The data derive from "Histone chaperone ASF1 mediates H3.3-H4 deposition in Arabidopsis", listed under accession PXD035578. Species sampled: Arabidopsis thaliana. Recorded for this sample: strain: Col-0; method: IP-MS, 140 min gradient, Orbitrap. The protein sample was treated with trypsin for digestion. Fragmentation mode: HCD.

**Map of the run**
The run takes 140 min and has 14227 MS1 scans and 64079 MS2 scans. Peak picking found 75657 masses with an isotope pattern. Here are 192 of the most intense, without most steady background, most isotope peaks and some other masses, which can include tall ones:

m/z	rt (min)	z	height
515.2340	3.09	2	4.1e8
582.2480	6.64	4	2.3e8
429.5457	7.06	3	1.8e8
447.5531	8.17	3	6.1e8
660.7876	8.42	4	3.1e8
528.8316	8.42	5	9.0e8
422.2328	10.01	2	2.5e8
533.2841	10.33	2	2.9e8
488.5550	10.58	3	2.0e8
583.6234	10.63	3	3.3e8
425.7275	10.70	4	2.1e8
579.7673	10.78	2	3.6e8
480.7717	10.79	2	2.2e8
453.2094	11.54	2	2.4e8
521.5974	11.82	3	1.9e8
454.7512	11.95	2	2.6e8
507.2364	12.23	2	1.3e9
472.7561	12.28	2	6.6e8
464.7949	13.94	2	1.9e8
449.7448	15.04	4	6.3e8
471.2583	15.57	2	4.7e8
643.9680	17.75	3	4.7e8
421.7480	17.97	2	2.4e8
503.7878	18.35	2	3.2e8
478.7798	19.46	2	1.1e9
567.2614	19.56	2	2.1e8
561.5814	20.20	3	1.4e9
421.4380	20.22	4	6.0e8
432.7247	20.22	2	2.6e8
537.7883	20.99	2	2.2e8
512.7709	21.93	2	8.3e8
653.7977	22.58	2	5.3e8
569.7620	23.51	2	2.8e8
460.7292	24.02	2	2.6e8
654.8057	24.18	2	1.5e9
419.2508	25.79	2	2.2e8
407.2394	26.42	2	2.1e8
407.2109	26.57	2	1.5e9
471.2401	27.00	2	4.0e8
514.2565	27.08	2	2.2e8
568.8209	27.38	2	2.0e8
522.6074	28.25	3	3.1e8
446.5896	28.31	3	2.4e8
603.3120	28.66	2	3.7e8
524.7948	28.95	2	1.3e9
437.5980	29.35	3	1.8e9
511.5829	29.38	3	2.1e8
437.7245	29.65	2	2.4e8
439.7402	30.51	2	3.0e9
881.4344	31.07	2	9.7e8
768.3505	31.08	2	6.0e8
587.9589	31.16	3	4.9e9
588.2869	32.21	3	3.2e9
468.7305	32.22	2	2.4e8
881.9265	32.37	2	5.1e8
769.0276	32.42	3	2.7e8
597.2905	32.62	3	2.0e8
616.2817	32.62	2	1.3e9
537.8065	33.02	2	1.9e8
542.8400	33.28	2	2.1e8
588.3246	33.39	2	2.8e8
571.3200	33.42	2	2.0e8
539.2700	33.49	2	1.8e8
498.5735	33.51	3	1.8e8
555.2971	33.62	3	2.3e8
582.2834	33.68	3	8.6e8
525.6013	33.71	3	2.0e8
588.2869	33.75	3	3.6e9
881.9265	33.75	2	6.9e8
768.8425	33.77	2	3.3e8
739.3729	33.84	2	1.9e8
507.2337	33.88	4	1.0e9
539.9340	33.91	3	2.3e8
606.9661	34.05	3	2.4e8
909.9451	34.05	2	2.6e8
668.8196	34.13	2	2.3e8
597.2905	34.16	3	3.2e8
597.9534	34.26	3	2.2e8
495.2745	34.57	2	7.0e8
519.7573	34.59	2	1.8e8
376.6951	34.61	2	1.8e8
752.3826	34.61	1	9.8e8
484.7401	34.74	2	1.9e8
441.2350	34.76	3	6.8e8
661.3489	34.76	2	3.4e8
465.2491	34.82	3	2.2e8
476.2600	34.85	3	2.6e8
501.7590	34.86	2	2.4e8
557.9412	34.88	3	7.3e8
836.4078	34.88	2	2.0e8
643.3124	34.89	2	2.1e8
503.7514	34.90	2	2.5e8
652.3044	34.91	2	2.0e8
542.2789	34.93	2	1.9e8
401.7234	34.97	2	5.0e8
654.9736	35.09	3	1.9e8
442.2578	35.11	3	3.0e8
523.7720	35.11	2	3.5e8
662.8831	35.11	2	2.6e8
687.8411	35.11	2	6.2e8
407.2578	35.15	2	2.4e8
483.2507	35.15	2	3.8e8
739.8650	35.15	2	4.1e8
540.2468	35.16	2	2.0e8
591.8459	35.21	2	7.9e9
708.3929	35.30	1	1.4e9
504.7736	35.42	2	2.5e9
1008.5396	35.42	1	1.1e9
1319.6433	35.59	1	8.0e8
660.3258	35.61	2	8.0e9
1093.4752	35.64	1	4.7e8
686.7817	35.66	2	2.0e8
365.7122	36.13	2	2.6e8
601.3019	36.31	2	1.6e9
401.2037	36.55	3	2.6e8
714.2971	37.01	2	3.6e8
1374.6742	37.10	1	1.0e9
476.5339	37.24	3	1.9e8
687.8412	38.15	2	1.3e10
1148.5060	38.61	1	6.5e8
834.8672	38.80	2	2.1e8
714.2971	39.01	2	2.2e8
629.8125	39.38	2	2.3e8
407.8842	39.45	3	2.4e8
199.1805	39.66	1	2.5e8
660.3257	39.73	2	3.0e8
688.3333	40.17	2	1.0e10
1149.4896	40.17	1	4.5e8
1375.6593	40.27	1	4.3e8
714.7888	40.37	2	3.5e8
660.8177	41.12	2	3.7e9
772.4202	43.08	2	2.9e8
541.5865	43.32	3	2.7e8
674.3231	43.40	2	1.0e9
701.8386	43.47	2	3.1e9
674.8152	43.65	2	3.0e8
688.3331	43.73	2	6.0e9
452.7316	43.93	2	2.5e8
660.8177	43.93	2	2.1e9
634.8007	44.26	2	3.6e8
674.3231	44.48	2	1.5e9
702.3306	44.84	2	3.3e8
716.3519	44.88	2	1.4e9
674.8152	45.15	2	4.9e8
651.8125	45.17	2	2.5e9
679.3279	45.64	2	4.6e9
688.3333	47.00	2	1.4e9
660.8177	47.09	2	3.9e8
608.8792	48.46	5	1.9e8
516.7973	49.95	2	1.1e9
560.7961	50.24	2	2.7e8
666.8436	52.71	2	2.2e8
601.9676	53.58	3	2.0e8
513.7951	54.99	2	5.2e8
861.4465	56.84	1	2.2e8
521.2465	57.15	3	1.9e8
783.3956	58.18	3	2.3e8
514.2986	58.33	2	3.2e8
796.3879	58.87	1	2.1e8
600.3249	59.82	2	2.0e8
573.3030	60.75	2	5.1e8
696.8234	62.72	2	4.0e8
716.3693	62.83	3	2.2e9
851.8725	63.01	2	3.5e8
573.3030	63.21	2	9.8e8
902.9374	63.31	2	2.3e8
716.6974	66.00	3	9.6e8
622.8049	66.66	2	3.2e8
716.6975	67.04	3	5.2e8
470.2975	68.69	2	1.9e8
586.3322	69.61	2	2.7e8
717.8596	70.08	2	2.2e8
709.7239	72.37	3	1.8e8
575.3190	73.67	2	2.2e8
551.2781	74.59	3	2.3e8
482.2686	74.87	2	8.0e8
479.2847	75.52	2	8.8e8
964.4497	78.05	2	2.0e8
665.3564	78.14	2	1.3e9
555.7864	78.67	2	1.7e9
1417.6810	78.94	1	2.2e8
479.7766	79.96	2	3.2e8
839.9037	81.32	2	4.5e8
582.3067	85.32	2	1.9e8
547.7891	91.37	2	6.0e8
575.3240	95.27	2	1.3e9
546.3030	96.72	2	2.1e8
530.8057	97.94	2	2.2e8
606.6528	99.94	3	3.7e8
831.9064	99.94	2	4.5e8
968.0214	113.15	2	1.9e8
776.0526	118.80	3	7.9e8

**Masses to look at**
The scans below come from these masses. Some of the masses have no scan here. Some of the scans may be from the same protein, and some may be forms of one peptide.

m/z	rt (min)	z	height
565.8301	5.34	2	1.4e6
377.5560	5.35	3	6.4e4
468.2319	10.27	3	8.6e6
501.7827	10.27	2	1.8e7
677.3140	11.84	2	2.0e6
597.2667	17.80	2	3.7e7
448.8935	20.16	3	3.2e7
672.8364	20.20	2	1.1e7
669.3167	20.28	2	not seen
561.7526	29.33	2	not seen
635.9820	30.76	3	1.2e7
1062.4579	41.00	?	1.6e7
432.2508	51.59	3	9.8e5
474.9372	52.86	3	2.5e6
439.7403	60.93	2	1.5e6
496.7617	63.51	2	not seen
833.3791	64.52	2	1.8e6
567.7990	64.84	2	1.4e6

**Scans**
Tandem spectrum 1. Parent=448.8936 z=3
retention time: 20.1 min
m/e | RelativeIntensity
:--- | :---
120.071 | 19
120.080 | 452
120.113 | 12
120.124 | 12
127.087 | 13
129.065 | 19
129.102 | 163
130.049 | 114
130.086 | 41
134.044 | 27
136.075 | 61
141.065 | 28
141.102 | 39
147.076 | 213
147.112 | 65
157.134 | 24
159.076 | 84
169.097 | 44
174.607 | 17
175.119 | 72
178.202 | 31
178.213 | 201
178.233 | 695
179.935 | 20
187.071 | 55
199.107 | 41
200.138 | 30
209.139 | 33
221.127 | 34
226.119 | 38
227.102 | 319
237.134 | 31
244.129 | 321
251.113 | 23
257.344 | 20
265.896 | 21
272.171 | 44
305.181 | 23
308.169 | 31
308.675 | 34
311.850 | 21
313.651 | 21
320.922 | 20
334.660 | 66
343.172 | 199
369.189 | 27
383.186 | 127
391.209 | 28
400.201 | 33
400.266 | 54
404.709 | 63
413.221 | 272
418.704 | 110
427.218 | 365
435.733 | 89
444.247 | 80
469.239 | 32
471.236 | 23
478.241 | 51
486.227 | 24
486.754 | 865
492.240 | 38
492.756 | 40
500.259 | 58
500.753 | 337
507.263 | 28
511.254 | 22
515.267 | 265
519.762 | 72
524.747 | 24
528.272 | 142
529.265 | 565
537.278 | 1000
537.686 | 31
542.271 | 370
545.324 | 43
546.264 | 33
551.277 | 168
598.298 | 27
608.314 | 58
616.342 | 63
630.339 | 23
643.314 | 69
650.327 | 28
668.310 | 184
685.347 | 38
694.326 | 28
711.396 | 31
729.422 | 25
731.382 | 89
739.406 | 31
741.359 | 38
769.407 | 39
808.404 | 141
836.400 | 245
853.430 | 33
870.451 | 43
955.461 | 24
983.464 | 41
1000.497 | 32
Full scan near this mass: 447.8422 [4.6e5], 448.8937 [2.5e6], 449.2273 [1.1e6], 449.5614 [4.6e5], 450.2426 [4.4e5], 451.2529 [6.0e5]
Peak annotations: 120.080 is imm F, 129.065 is y1-H2O, 130.049 is y1-NH3, 147.076 is y1, 159.076 is a2, 187.071 is b2, 226.119 is y2-H2O, 227.102 is y2-NH3, 244.129 is y2, 334.660 is b6-NH3^2, 343.172 is b3, 383.186 is b7-NH3^2, 400.201 is b4, 418.704 is b8-NH3^2, 427.218 is b8^2, 492.240 is y4, 492.756 is y9-H2O^2, 500.753 is b9^2, 542.271 is b10-H2O^2, 546.264 is y5-NH3, 551.277 is b10^2, 643.314 is y6-NH3, 668.310 is b6-NH3, 685.347 is b6, 836.400 is b8-NH3, 853.430 is b8, 983.464 is b9-NH3, 1000.497 is b9
First choice: GERGERPAFTPQ
Est. probability: 0.99
From: Nucleolin 1 (NUCL1, Q9FVQ1)

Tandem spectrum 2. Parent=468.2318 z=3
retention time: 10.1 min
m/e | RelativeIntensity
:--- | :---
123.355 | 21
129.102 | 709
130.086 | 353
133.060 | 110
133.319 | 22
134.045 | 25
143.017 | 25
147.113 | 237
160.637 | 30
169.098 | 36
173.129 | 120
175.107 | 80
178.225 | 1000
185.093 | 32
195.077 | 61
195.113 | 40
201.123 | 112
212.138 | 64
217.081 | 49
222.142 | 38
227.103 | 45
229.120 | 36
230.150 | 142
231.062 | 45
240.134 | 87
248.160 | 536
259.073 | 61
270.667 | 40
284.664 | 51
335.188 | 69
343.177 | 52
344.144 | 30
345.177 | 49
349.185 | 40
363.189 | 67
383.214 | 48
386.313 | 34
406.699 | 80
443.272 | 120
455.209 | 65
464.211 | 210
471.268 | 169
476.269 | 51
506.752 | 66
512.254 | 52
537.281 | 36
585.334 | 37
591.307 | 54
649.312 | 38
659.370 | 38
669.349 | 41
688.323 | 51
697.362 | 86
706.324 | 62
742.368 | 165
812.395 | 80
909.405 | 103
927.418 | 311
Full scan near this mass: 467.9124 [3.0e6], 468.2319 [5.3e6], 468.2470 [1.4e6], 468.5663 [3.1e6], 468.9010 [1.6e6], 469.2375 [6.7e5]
Peak annotations: 129.102 is y1-H2O, 130.086 is y1-NH3, 147.113 is y1, 169.098 is b2-NH3, 201.123 is int DI-CO, 217.081 is int DT, 227.103 is int EP, 229.120 is int DI, 230.150 is y2-H2O, 231.062 is int DD, 248.160 is y2, 284.664 is b5^2, 344.144 is int DDI, 345.177 is y3-H2O, 349.185 is b6^2, 363.189 is y3, 406.699 is b7^2, 443.272 is a4, 455.209 is b8-H2O^2, 464.211 is b8^2, 471.268 is b4, 476.269 is y4, 697.362 is b6, 706.324 is y6, 812.395 is b7, 909.405 is b8-H2O, 927.418 is b8
First choice: GKREPEDDIDTK
Est. probability: 0.99
From: Nucleolin 1 (NUCL1, Q9FVQ1)

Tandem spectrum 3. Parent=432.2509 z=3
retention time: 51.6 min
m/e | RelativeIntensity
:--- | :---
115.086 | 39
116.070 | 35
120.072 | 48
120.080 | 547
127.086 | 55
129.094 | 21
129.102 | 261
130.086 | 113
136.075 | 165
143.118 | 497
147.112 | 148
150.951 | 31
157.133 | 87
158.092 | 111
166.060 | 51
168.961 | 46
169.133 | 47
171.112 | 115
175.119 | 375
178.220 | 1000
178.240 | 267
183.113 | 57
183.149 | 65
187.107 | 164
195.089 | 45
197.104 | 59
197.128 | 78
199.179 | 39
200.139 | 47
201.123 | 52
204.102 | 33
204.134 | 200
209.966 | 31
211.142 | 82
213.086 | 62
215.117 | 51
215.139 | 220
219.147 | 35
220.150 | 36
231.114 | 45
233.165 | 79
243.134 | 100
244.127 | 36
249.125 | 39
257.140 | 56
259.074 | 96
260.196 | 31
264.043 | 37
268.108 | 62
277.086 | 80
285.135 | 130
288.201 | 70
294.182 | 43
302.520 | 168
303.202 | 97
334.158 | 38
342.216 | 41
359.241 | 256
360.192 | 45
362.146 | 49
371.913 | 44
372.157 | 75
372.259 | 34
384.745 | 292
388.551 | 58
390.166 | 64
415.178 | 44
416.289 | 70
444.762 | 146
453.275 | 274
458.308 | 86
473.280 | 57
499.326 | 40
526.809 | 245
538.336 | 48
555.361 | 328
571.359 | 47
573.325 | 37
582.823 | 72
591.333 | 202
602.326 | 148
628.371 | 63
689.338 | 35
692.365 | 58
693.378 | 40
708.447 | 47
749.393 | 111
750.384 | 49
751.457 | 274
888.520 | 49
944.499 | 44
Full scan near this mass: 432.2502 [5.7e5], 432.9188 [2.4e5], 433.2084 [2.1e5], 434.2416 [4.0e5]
Peak annotations: 120.080 is imm F, 158.092 is y1-NH3, 175.119 is y1, 215.117 is y2-NH3, 215.139 is a2, 243.134 is b2, 302.520 is y8^3, 384.745 is y7^2, 444.762 is y8-NH3^2, 453.275 is y8^2, 458.308 is y4, 526.809 is y9^2, 538.336 is y5-NH3, 555.361 is y5, 591.333 is y10^2, 751.457 is y7-NH3, 888.520 is y8-NH3
First choice: LEFHGRPLLGR
Est. probability: 0.99
From: Nucleolin 1 (NUCL1, Q9FVQ1)

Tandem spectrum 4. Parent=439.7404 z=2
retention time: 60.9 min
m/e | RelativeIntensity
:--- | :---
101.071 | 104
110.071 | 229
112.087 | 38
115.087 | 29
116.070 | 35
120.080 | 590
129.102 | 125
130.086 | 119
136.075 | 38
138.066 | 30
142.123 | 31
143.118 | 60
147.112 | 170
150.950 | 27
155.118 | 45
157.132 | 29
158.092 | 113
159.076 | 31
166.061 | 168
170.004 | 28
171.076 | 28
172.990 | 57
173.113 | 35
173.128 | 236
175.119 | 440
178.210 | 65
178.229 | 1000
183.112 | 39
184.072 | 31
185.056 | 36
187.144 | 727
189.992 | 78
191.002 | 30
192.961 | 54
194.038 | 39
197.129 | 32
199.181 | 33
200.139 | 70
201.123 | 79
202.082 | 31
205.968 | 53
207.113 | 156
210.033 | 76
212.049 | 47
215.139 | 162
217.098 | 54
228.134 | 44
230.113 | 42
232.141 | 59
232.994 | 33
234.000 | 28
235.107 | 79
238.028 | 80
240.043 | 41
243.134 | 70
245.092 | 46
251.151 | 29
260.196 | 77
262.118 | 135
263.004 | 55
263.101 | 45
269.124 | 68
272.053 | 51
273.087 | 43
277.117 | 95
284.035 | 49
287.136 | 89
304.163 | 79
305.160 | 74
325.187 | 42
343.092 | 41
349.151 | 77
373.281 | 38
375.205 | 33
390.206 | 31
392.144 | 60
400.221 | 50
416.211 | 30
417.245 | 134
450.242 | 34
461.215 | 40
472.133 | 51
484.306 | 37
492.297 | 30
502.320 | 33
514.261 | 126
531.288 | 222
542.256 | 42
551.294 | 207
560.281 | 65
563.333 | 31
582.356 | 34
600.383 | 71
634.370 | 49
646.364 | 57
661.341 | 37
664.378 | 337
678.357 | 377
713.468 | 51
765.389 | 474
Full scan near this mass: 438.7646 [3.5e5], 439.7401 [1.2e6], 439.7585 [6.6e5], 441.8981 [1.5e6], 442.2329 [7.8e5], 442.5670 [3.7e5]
Peak annotations: 112.087 is imm R-NH3, 120.080 is imm F, 158.092 is y1-NH3, 173.128 is a2, 175.119 is y1, 183.112 is b2-H2O, 201.123 is b2, 287.136 is y2-NH3, 304.163 is y2, 349.151 is int SFN, 375.205 is int FNI, 400.221 is y3-NH3, 417.245 is y3, 514.261 is y4-NH3, 531.288 is y4, 678.357 is y5, 765.389 is y6
First choice: LSFNIER
Est. probability: 0.99
From: Nucleolin 1 (NUCL1, Q9FVQ1)

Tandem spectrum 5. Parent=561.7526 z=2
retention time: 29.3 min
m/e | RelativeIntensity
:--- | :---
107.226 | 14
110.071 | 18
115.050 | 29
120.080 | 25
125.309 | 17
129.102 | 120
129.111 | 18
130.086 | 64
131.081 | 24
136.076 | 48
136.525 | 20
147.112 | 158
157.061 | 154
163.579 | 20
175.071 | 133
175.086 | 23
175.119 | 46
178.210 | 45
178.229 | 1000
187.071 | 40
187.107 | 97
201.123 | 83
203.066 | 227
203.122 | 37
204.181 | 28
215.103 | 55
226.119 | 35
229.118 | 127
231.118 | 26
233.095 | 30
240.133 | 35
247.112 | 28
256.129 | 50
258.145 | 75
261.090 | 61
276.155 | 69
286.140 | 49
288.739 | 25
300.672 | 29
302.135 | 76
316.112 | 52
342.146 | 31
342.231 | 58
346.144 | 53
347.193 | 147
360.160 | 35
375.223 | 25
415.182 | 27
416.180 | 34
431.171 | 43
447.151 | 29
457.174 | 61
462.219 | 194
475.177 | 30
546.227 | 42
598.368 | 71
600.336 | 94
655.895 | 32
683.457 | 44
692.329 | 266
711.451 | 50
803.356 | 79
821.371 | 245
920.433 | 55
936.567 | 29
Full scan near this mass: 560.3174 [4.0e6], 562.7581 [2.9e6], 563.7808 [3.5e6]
Peak annotations: 129.102 is y1-H2O, 130.086 is y1-NH3, 147.112 is y1, 175.071 is a2, 203.066 is b2, 258.145 is y2-H2O, 276.155 is y2, 286.140 is int VDA, 302.135 is b3, 316.112 is int DAE, 342.146 is int VEM-H2O, 346.144 is int MVD, 347.193 is y3, 360.160 is int VEM, 415.182 is int VDAE, 462.219 is y4, 692.329 is y6, 803.356 is y7-H2O, 821.371 is y7, 920.433 is y8
First choice: SDVEMVDAEK
Est. probability: 0.99
From: Nucleolin 1 (NUCL1, Q9FVQ1)

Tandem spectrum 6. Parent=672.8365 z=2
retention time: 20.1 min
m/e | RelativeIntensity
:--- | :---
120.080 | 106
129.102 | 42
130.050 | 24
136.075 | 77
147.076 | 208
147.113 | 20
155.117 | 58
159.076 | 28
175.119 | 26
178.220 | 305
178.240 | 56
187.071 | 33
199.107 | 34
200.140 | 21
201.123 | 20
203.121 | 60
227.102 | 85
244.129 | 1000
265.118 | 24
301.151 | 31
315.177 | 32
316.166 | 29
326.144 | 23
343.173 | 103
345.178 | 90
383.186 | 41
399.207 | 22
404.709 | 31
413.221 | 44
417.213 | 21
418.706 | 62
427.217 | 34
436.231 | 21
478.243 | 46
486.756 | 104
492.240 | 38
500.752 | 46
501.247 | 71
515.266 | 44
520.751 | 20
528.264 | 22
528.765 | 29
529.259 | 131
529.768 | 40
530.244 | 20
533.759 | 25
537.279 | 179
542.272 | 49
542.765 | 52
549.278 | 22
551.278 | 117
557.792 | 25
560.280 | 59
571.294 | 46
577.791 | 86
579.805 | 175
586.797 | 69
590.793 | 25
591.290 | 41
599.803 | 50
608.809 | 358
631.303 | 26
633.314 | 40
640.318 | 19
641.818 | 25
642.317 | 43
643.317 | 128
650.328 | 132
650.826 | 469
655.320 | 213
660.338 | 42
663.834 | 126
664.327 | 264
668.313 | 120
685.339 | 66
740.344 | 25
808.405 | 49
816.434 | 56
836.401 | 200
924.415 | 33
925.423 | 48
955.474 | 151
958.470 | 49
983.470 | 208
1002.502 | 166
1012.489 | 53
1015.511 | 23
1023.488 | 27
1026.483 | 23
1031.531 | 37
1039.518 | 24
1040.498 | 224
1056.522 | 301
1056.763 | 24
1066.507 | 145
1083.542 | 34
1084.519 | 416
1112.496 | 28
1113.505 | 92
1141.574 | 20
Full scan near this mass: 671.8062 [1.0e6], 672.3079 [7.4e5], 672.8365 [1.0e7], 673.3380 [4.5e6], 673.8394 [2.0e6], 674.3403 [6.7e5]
The same neutral mass as scan 1, at another charge and at about the same time. Shared peaks include scan 1's b3, b6, b8^2, b9^2, b10^2, y1, y2 and y4.
Peak annotations: 120.080 is imm F, 130.050 is y1-NH3, 147.076 is y1, 159.076 is a2, 187.071 is b2, 199.107 is int TP, 227.102 is y2-NH3, 244.129 is y2, 315.177 is a3, 316.166 is int PAF, 326.144 is b3-NH3, 343.173 is b3, 345.178 is y3, 383.186 is b7-NH3^2, 417.213 is int PAFT, 418.706 is b8-NH3^2, 427.217 is b8^2, 492.240 is y4, 500.752 is b9^2, 542.272 is b10-H2O^2, 542.765 is b10-NH3^2, 551.278 is b10^2, 571.294 is y10-NH3^2, 579.805 is y10^2, 590.793 is b11-H2O^2, 591.290 is b11-NH3^2, 599.803 is b11^2, 642.317 is y6-H2O, 643.317 is y6-NH3, 660.338 is y6, 663.834 is p-H2O^2, 664.327 is p-NH3^2, 668.313 is b6-NH3, 685.339 is b6, 816.434 is y7, 836.401 is b8-NH3, 983.470 is b9-NH3, 1002.502 is y9, 1083.542 is b10-H2O, 1084.519 is b10-NH3, 1141.574 is y10-NH3
First choice: GERGERPAFTPQ
Est. probability: 0.99
From: Nucleolin 1 (NUCL1, Q9FVQ1)

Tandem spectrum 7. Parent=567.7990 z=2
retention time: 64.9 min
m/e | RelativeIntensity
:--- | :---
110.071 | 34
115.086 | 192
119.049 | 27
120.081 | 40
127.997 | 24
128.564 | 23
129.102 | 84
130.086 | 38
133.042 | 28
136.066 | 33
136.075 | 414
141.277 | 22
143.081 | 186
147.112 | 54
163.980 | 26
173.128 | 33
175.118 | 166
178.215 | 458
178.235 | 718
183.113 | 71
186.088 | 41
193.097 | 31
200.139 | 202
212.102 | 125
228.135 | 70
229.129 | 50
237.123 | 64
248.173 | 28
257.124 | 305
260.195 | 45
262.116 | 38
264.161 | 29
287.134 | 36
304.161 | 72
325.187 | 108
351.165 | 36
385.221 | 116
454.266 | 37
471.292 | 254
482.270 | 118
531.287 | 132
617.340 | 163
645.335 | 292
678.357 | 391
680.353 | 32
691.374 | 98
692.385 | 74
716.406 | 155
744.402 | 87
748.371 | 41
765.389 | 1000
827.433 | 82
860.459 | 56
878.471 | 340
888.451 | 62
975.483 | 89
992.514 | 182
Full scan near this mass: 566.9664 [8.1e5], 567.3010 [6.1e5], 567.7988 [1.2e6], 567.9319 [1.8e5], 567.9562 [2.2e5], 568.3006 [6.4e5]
Against scan 4, this peptide measures about 256.12 Da heavier. Shared peaks include scan 4's y1, y2, y4, y5 and y6.
Peak annotations: 115.086 is a2, 120.081 is imm F, 143.081 is b2, 175.118 is y1, 186.088 is int AN, 200.139 is int NL-CO, 228.135 is int NL, 229.129 is a3, 257.124 is b3, 262.116 is int FN, 287.134 is y2-NH3, 304.161 is y2, 531.287 is y4, 678.357 is y5, 765.389 is y6, 860.459 is y7-H2O, 878.471 is y7, 975.483 is y8-NH3, 992.514 is y8
First choice: AANLSFNIER
Est. probability: 0.99
From: Nucleolin 1 (NUCL1, Q9FVQ1)

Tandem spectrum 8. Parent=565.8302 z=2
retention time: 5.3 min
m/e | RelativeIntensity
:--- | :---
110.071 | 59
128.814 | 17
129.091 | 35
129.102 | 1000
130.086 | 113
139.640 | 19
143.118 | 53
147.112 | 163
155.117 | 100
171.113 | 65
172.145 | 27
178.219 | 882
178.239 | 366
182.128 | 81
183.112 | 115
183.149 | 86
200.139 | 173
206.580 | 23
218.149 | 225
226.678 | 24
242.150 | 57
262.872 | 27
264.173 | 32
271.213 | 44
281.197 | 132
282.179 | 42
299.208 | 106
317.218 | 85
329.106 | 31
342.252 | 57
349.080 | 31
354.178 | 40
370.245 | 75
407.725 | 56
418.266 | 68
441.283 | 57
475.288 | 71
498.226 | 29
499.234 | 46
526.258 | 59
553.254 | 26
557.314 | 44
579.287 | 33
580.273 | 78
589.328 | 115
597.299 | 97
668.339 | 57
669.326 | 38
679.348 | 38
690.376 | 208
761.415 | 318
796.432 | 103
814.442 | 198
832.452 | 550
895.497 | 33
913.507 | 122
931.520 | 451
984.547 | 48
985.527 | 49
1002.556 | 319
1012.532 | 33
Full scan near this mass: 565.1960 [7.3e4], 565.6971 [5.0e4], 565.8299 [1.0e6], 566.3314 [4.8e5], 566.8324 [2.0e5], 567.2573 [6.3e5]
Peak annotations: 129.102 is y1-H2O, 130.086 is y1-NH3, 143.118 is int AV-CO, 147.112 is y1, 171.113 is int AV, 172.145 is a2, 182.128 is b2-H2O, 183.112 is b2-NH3, 200.139 is b2, 218.149 is y2, 242.150 is int AVA, 271.213 is a3, 281.197 is b3-H2O, 282.179 is b3-NH3, 299.208 is b3, 317.218 is y3, 342.252 is a4, 370.245 is b4, 407.725 is b9^2, 418.266 is y4, 441.283 is b5, 475.288 is y5, 557.314 is p-NH3^2, 589.328 is y6, 690.376 is y7, 761.415 is y8, 796.432 is b9-H2O, 814.442 is b9, 832.452 is y9, 895.497 is b10-H2O, 913.507 is b10, 931.520 is y10, 984.547 is b11, 985.527 is y11-NH3, 1002.556 is y11
First choice: KAVAATNGTVAK
Est. probability: 0.99
From: Nucleolin 1 (NUCL1, Q9FVQ1)

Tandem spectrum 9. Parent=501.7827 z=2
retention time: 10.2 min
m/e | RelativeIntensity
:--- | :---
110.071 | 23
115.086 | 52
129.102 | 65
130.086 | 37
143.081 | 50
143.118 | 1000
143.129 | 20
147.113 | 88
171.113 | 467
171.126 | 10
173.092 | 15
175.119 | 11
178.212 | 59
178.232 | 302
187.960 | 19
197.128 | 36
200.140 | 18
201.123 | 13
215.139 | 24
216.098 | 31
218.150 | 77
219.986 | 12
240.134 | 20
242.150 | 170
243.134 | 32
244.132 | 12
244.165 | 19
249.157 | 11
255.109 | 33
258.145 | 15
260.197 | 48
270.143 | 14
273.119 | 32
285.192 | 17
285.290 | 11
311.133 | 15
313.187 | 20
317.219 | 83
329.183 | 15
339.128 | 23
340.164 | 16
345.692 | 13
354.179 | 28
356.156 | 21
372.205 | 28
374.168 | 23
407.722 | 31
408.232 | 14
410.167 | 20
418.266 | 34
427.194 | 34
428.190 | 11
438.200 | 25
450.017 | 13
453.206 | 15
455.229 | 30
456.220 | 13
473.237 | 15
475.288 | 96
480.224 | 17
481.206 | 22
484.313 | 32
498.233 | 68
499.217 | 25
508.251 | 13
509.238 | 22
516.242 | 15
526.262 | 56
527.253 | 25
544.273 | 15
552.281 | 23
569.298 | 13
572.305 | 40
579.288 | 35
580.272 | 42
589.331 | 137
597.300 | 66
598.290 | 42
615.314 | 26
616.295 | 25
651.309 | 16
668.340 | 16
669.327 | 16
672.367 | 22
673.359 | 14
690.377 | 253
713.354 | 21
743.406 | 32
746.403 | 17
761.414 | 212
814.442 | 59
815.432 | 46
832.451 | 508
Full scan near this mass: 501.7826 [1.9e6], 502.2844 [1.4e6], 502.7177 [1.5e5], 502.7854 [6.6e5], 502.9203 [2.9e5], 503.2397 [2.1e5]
Compared with scan 8, the neutral mass is about 128.10 Da lighter. Shared peaks include that scan's y2, y3, y4, y5, y6, y7, y8 and y9. Shifted by that mass: that scan's b3 to 171.113 (b2 here), b4 to 242.150 (b3 here), b5 to 313.187 (b4 here).
Peak annotations: 115.086 is int AA-CO, 129.102 is y1-H2O, 130.086 is y1-NH3, 143.081 is int AA, 143.118 is a2, 147.113 is y1, 171.113 is b2, 173.092 is int AT, 200.140 is y2-H2O, 201.123 is y2-NH3, 216.098 is int TN, 218.150 is y2, 240.134 is int GTV-H2O, 242.150 is b3, 255.109 is int TNG-H2O, 258.145 is int GTV, 273.119 is int TNG, 285.192 is a4, 313.187 is b4, 317.219 is y3, 329.183 is int GTVA, 345.692 is y7^2, 372.205 is y8-H2O^2, 374.168 is int TNGT, 407.722 is y9-H2O^2, 418.266 is y4, 475.288 is y5, 572.305 is y6-NH3, 589.331 is y6, 668.340 is b8-H2O, 672.367 is y7-H2O, 690.377 is y7, 743.406 is y8-H2O, 761.414 is y8, 814.442 is y9-H2O, 815.432 is y9-NH3, 832.451 is y9
First choice: AVAATNGTVAK
Est. probability: 0.99
From: Nucleolin 1 (NUCL1, Q9FVQ1)

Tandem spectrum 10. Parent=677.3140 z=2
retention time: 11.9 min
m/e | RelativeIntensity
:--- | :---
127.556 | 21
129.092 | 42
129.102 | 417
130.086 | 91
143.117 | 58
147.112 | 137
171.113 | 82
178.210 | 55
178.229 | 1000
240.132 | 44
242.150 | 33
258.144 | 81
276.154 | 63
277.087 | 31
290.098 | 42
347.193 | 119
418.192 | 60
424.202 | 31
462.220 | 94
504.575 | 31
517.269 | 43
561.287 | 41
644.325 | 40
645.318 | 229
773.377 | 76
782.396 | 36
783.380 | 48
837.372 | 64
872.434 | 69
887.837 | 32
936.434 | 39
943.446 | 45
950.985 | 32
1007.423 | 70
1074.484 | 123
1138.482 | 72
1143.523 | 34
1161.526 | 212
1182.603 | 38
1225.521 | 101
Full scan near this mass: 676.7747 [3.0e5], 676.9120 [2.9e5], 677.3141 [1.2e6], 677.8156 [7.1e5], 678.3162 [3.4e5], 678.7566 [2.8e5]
Relative to scan 5, the neutral mass is about 231.12 Da heavier. Recurring here: scan 5's y1, y2, y3 and y4.
Peak annotations: 129.102 is y1-H2O, 130.086 is y1-NH3, 147.112 is y1, 258.144 is y2-H2O, 276.154 is y2, 290.098 is int SSD, 347.193 is y3, 418.192 is b4, 462.220 is y4, 517.269 is b5, 561.287 is y5, 644.325 is y6-CH4SO, 837.372 is y7, 872.434 is y8-CH4SO, 936.434 is y8, 1007.423 is b9, 1138.482 is y10, 1161.526 is y11-CH4SO, 1225.521 is y11
First choice: KSSDVEM(+15.99)VDAEK
Est. probability: 0.99
From: Nucleolin 1 (NUCL1, Q9FVQ1)

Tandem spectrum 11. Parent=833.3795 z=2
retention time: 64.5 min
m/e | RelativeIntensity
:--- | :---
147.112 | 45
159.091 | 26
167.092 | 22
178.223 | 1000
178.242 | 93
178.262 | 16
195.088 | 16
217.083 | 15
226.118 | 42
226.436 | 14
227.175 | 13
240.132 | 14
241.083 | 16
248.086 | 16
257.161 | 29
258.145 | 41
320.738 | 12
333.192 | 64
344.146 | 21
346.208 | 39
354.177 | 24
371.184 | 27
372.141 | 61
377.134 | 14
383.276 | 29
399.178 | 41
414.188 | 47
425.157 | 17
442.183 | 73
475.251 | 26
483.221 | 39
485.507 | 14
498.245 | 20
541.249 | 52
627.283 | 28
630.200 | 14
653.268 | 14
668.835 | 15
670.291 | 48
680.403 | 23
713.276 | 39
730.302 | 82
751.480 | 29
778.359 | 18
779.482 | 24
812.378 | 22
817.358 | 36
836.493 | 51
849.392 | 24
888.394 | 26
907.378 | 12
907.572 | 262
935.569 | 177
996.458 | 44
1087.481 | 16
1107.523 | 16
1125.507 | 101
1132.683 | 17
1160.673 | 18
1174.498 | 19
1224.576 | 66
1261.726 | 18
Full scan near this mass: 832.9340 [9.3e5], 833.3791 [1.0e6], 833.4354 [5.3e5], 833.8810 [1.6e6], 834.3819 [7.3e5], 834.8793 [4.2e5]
Peak annotations: 147.112 is y1, 257.161 is y2-H2O, 258.145 is y2-NH3, 346.208 is y3, 414.188 is a4, 442.183 is b4, 475.251 is y4, 541.249 is b5, 670.291 is b6, 778.359 is y7, 817.358 is b7, 849.392 is y8, 888.394 is b8, 996.458 is y9, 1125.507 is y10, 1224.576 is y11
First choice: (+43.01)-GFGHVEFASSEEAQK
Est. probability: 0.80
From: Nucleolin 1 (NUCL1, Q9FVQ1), if the peptide is right

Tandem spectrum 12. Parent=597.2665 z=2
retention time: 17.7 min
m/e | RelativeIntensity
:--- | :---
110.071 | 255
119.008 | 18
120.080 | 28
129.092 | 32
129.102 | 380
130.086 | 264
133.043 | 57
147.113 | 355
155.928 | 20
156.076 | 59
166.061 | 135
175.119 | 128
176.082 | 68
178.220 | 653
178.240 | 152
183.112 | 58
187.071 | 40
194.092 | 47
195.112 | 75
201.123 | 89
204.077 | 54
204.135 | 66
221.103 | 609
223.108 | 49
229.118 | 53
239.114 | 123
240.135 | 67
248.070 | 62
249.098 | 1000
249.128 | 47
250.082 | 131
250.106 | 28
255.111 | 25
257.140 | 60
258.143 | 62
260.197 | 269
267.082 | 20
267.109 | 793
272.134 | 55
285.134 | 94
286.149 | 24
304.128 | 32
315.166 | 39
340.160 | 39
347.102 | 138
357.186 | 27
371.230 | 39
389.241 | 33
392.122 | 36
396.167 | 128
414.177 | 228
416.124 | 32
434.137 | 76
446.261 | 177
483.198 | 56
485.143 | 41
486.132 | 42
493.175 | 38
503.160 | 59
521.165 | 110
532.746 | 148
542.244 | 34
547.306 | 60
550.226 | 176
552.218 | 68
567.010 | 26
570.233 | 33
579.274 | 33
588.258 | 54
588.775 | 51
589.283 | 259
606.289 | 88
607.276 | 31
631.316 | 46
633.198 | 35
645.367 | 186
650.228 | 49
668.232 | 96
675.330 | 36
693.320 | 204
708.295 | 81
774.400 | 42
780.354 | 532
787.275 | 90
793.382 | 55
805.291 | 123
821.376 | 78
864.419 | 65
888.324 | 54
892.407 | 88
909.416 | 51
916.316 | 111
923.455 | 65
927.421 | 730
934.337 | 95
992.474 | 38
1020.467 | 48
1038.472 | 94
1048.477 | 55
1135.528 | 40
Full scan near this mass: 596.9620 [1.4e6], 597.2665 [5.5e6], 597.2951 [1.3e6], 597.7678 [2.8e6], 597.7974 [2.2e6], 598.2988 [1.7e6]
Peak annotations: 110.071 is imm H, 120.080 is imm F, 129.102 is y1-H2O, 130.086 is y1-NH3, 133.043 is imm C(cam), 147.113 is y1, 187.071 is int GE, 239.114 is a2, 248.070 is int SC(+57.02), 249.098 is b2-H2O, 257.140 is int HF-CO, 260.197 is y2, 267.109 is b2, 285.134 is int HF, 347.102 is int C(+57.02)GE, 371.230 is y3-H2O, 389.241 is y3, 392.122 is int SSC(+57.02)G, 396.167 is b3-H2O, 414.177 is b3, 434.137 is int SC(+57.02)GE, 446.261 is y4, 483.198 is b4-H2O, 532.746 is y9^2, 570.233 is b5-H2O, 588.258 is p-H2O^2, 606.289 is y5, 693.320 is y6, 780.354 is y7, 787.275 is b7-H2O, 805.291 is b7, 909.416 is y8-H2O, 916.316 is b8-H2O, 927.421 is y8, 934.337 is b8
First choice: EHFSSC(+57.02)GEIK
Est. probability: 0.99
From: Nucleolin 1 (NUCL1, Q9FVQ1)

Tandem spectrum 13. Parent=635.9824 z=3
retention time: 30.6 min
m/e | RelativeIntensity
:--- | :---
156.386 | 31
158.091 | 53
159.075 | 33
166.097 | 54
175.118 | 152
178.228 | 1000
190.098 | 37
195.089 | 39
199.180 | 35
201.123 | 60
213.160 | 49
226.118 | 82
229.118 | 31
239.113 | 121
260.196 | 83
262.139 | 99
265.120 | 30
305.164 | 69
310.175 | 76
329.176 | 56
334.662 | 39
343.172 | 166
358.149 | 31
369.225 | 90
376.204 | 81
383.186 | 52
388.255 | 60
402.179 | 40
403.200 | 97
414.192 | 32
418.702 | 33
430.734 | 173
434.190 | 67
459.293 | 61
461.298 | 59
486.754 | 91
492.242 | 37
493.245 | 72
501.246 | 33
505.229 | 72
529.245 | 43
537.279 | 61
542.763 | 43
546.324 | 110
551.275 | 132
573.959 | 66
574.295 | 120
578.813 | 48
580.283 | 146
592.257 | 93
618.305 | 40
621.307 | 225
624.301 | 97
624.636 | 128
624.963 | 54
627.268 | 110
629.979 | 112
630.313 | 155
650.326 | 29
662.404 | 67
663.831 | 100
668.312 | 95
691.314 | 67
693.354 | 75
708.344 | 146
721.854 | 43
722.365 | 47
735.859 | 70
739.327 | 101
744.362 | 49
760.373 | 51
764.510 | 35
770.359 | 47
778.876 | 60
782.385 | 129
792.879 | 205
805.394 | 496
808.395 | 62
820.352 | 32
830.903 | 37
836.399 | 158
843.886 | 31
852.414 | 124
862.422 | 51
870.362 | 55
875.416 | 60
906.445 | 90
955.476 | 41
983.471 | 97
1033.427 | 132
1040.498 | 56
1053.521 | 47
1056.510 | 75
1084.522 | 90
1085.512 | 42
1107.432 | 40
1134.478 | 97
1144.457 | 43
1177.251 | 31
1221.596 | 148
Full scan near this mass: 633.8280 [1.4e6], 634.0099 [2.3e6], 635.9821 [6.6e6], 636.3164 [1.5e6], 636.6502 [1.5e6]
Compared with scan 1, this peptide measures about 561.27 Da heavier. Recurring here: scan 1's b3 and b10^2. Shifted by that mass: that scan's y1 to 708.344 (y6 here), y2 to 805.394 (y7 here), y4 to 1053.521 (y9 here).
Peak annotations: 158.091 is y1-NH3, 159.075 is a2, 175.118 is y1, 265.120 is b5^2, 305.164 is y2-NH3, 334.662 is b6-NH3^2, 343.172 is b3, 383.186 is b7-NH3^2, 403.200 is y7^2, 418.702 is b8-NH3^2, 492.242 is b9-NH3^2, 493.245 is y4, 529.245 is b5, 542.763 is b10-NH3^2, 551.275 is b10^2, 573.959 is y15^3, 574.295 is y15^3 13C, 580.283 is y5, 629.979 is p-H2O^3, 630.313 is p-NH3^3, 663.831 is b12^2, 668.312 is b6-NH3, 691.314 is y6-NH3, 708.344 is y6, 735.859 is b14^2, 782.385 is b7, 792.879 is b15^2, 805.394 is y7, 836.399 is b8-NH3, 906.445 is y8, 983.471 is b9-NH3, 1053.521 is y9, 1084.522 is b10-NH3, 1221.596 is y11
First choice: GERGERPAFTPQSGNFR
Est. probability: 0.99
From: Nucleolin 1 (NUCL1, Q9FVQ1)

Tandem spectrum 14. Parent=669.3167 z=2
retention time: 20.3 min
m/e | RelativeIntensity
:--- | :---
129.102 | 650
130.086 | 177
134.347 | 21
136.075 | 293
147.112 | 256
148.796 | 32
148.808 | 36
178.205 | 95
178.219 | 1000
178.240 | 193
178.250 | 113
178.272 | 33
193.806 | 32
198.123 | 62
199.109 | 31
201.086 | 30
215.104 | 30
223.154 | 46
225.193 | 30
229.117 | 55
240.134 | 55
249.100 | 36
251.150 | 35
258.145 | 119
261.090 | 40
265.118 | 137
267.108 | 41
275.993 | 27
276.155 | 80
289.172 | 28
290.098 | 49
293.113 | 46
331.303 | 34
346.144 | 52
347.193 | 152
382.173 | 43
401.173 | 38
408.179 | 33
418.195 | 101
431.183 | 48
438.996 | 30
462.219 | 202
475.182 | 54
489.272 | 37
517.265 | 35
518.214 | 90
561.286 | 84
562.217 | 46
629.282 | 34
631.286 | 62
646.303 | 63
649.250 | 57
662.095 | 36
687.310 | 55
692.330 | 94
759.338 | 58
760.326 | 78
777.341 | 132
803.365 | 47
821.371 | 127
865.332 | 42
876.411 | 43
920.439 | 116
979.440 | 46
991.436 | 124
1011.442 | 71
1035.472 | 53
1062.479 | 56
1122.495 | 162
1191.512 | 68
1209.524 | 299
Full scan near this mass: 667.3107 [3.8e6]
Compared with scan 10, this peptide measures about 15.99 Da lighter. The peaks in common include that scan's b4, b5, y1, y2, y3, y4 and y5. Shifted by that mass: scan 10's b9 to 991.436, y7 to 821.371, y8 to 920.439, y10 to 1122.495, y11 to 1209.524.
Peak annotations: 129.102 is y1-H2O, 130.086 is y1-NH3, 147.112 is y1, 198.123 is b2-H2O, 199.109 is b2-NH3, 201.086 is int AE, 215.104 is int DV, 229.117 is int VE, 258.145 is y2-H2O, 261.090 is int EM, 276.155 is y2, 290.098 is int SSD, 346.144 is int MVD, 347.193 is y3, 418.195 is b4, 462.219 is y4, 475.182 is int DVEM, 517.265 is b5, 561.286 is y5, 629.282 is b6-NH3, 646.303 is b6, 692.330 is y6, 759.338 is b7-H2O, 760.326 is b7-NH3, 777.341 is b7, 803.365 is y7-H2O, 821.371 is y7, 876.411 is b8, 920.439 is y8, 991.436 is b9, 1035.472 is y9, 1062.479 is b10, 1122.495 is y10, 1191.512 is b11, 1209.524 is y11
First choice: KSSDVEMVDAEK
Est. probability: 0.99
From: Nucleolin 1 (NUCL1, Q9FVQ1)

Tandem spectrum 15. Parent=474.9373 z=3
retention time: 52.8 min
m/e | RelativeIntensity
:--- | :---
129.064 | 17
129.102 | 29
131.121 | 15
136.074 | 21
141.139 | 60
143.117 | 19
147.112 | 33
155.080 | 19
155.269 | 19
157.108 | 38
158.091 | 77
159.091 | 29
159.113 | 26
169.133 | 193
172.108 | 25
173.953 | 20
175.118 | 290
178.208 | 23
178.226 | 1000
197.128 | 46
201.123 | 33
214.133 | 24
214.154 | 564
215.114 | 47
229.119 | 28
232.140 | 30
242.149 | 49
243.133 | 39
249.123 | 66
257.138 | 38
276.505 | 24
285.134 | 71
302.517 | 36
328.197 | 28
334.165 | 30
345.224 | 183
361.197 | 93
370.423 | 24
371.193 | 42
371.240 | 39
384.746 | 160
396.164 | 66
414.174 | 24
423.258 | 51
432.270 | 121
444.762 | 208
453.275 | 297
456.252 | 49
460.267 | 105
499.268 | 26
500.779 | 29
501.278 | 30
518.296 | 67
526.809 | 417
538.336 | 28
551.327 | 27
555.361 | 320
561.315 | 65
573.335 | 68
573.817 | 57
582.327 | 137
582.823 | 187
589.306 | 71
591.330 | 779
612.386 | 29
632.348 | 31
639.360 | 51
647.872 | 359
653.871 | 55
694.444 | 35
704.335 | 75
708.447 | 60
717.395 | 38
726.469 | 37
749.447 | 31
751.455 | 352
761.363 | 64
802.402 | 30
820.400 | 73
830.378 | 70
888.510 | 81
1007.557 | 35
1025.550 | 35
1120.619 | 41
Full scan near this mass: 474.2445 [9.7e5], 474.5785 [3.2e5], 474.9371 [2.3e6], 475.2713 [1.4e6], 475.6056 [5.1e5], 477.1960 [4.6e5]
Relative to scan 3, this peptide measures about 128.06 Da heavier. Recurring here: that scan's y1, y5, y7^2, y8^2, y9^2 and y10^2. Shifted by that mass: scan 3's b2 to 371.193 (b3 here).
Peak annotations: 129.064 is b1, 157.108 is y1-H2O, 158.091 is y1-NH3, 175.118 is y1, 214.154 is a2, 215.114 is y2-NH3, 232.140 is y2, 242.149 is b2, 243.133 is int LE, 257.138 is int FH-CO, 285.134 is int FH, 328.197 is y3-NH3, 345.224 is y3, 371.193 is b3, 384.746 is y7^2, 396.164 is int EFH-H2O, 414.174 is int EFH, 444.762 is y8-NH3^2, 453.275 is y8^2, 518.296 is y9-NH3^2, 526.809 is y9^2, 538.336 is y5-NH3, 555.361 is y5, 582.327 is y10-H2O^2, 582.823 is y10-NH3^2, 591.330 is y10^2, 639.360 is y11-NH3^2, 647.872 is y11^2, 751.455 is y7-NH3, 888.510 is y8-NH3
First choice: (+57.02)-ALEFHGRPLLGR
Est. probability: 0.90
From: Nucleolin 1 (NUCL1, Q9FVQ1)

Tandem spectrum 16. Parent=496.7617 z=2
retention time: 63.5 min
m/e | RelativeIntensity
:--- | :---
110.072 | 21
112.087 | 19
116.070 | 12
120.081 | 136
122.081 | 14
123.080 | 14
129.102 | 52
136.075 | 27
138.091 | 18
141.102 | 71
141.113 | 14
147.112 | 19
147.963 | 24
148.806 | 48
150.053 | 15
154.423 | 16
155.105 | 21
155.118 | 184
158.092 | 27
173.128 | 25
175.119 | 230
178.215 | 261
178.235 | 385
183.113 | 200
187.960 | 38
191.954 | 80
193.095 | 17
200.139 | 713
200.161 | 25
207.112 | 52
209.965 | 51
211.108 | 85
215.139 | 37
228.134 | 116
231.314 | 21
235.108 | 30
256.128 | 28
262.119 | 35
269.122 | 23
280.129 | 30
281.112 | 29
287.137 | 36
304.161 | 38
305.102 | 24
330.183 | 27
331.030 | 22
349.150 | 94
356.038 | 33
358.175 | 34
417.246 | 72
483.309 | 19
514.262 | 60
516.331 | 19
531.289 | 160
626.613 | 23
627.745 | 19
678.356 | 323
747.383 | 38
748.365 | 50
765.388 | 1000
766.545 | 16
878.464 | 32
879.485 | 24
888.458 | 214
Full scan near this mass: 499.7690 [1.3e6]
Compared with scan 4, this peptide measures about 114.04 Da heavier. Shared peaks include that scan's y1, y2, y3, y4, y5 and y6.
Peak annotations: 112.087 is imm R-NH3, 120.081 is imm F, 158.092 is y1-NH3, 175.119 is y1, 200.139 is a2, 207.112 is int SF-CO, 211.108 is b2-NH3, 228.134 is b2, 235.108 is int SF, 262.119 is int FN, 287.137 is y2-NH3, 304.161 is y2, 349.150 is int SFN, 417.246 is y3, 514.262 is y4-NH3, 531.289 is y4, 678.356 is y5, 747.383 is y6-H2O, 748.365 is y6-NH3, 765.388 is y6, 878.464 is y7
First choice: NLSFNIER
Est. probability: 0.99
From: Nucleolin 1 (NUCL1, Q9FVQ1)

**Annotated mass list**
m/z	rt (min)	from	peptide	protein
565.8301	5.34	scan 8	KAVAATNGTVAK	NUCL1
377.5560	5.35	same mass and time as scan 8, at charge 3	KAVAATNGTVAK	NUCL1
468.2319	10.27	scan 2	GKREPEDDIDTK	NUCL1
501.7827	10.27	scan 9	AVAATNGTVAK	NUCL1
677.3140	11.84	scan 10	KSSDVEM(+15.99)VDAEK	NUCL1
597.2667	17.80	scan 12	EHFSSC(+57.02)GEIK	NUCL1
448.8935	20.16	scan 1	GERGERPAFTPQ	NUCL1
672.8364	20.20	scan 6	GERGERPAFTPQ	NUCL1
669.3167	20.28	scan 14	KSSDVEMVDAEK	NUCL1
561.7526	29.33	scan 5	SDVEMVDAEK	NUCL1
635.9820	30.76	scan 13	GERGERPAFTPQSGNFR	NUCL1
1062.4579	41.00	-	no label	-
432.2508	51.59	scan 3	LEFHGRPLLGR	NUCL1
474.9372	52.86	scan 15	(+57.02)-ALEFHGRPLLGR	NUCL1
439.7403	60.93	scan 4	LSFNIER	NUCL1
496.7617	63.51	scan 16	NLSFNIER	NUCL1
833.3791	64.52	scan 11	(+43.01)-GFGHVEFASSEEAQK (uncertain)	NUCL1, if the peptide is right
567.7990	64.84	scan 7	AANLSFNIER	NUCL1

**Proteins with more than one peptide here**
- Scans 1, 2, 3, 4, 5, 6, 7, 8, 9, 10, 12, 13, 14, 15 and 16: 13 peptides of Nucleolin 1 (NUCL1, Q9FVQ1). These scans cover residues 23-34, 106-117, 268-279, 301-310, 354-365, 376-392 and 423-432 of its 557 residues. Scan 11 may belong here too.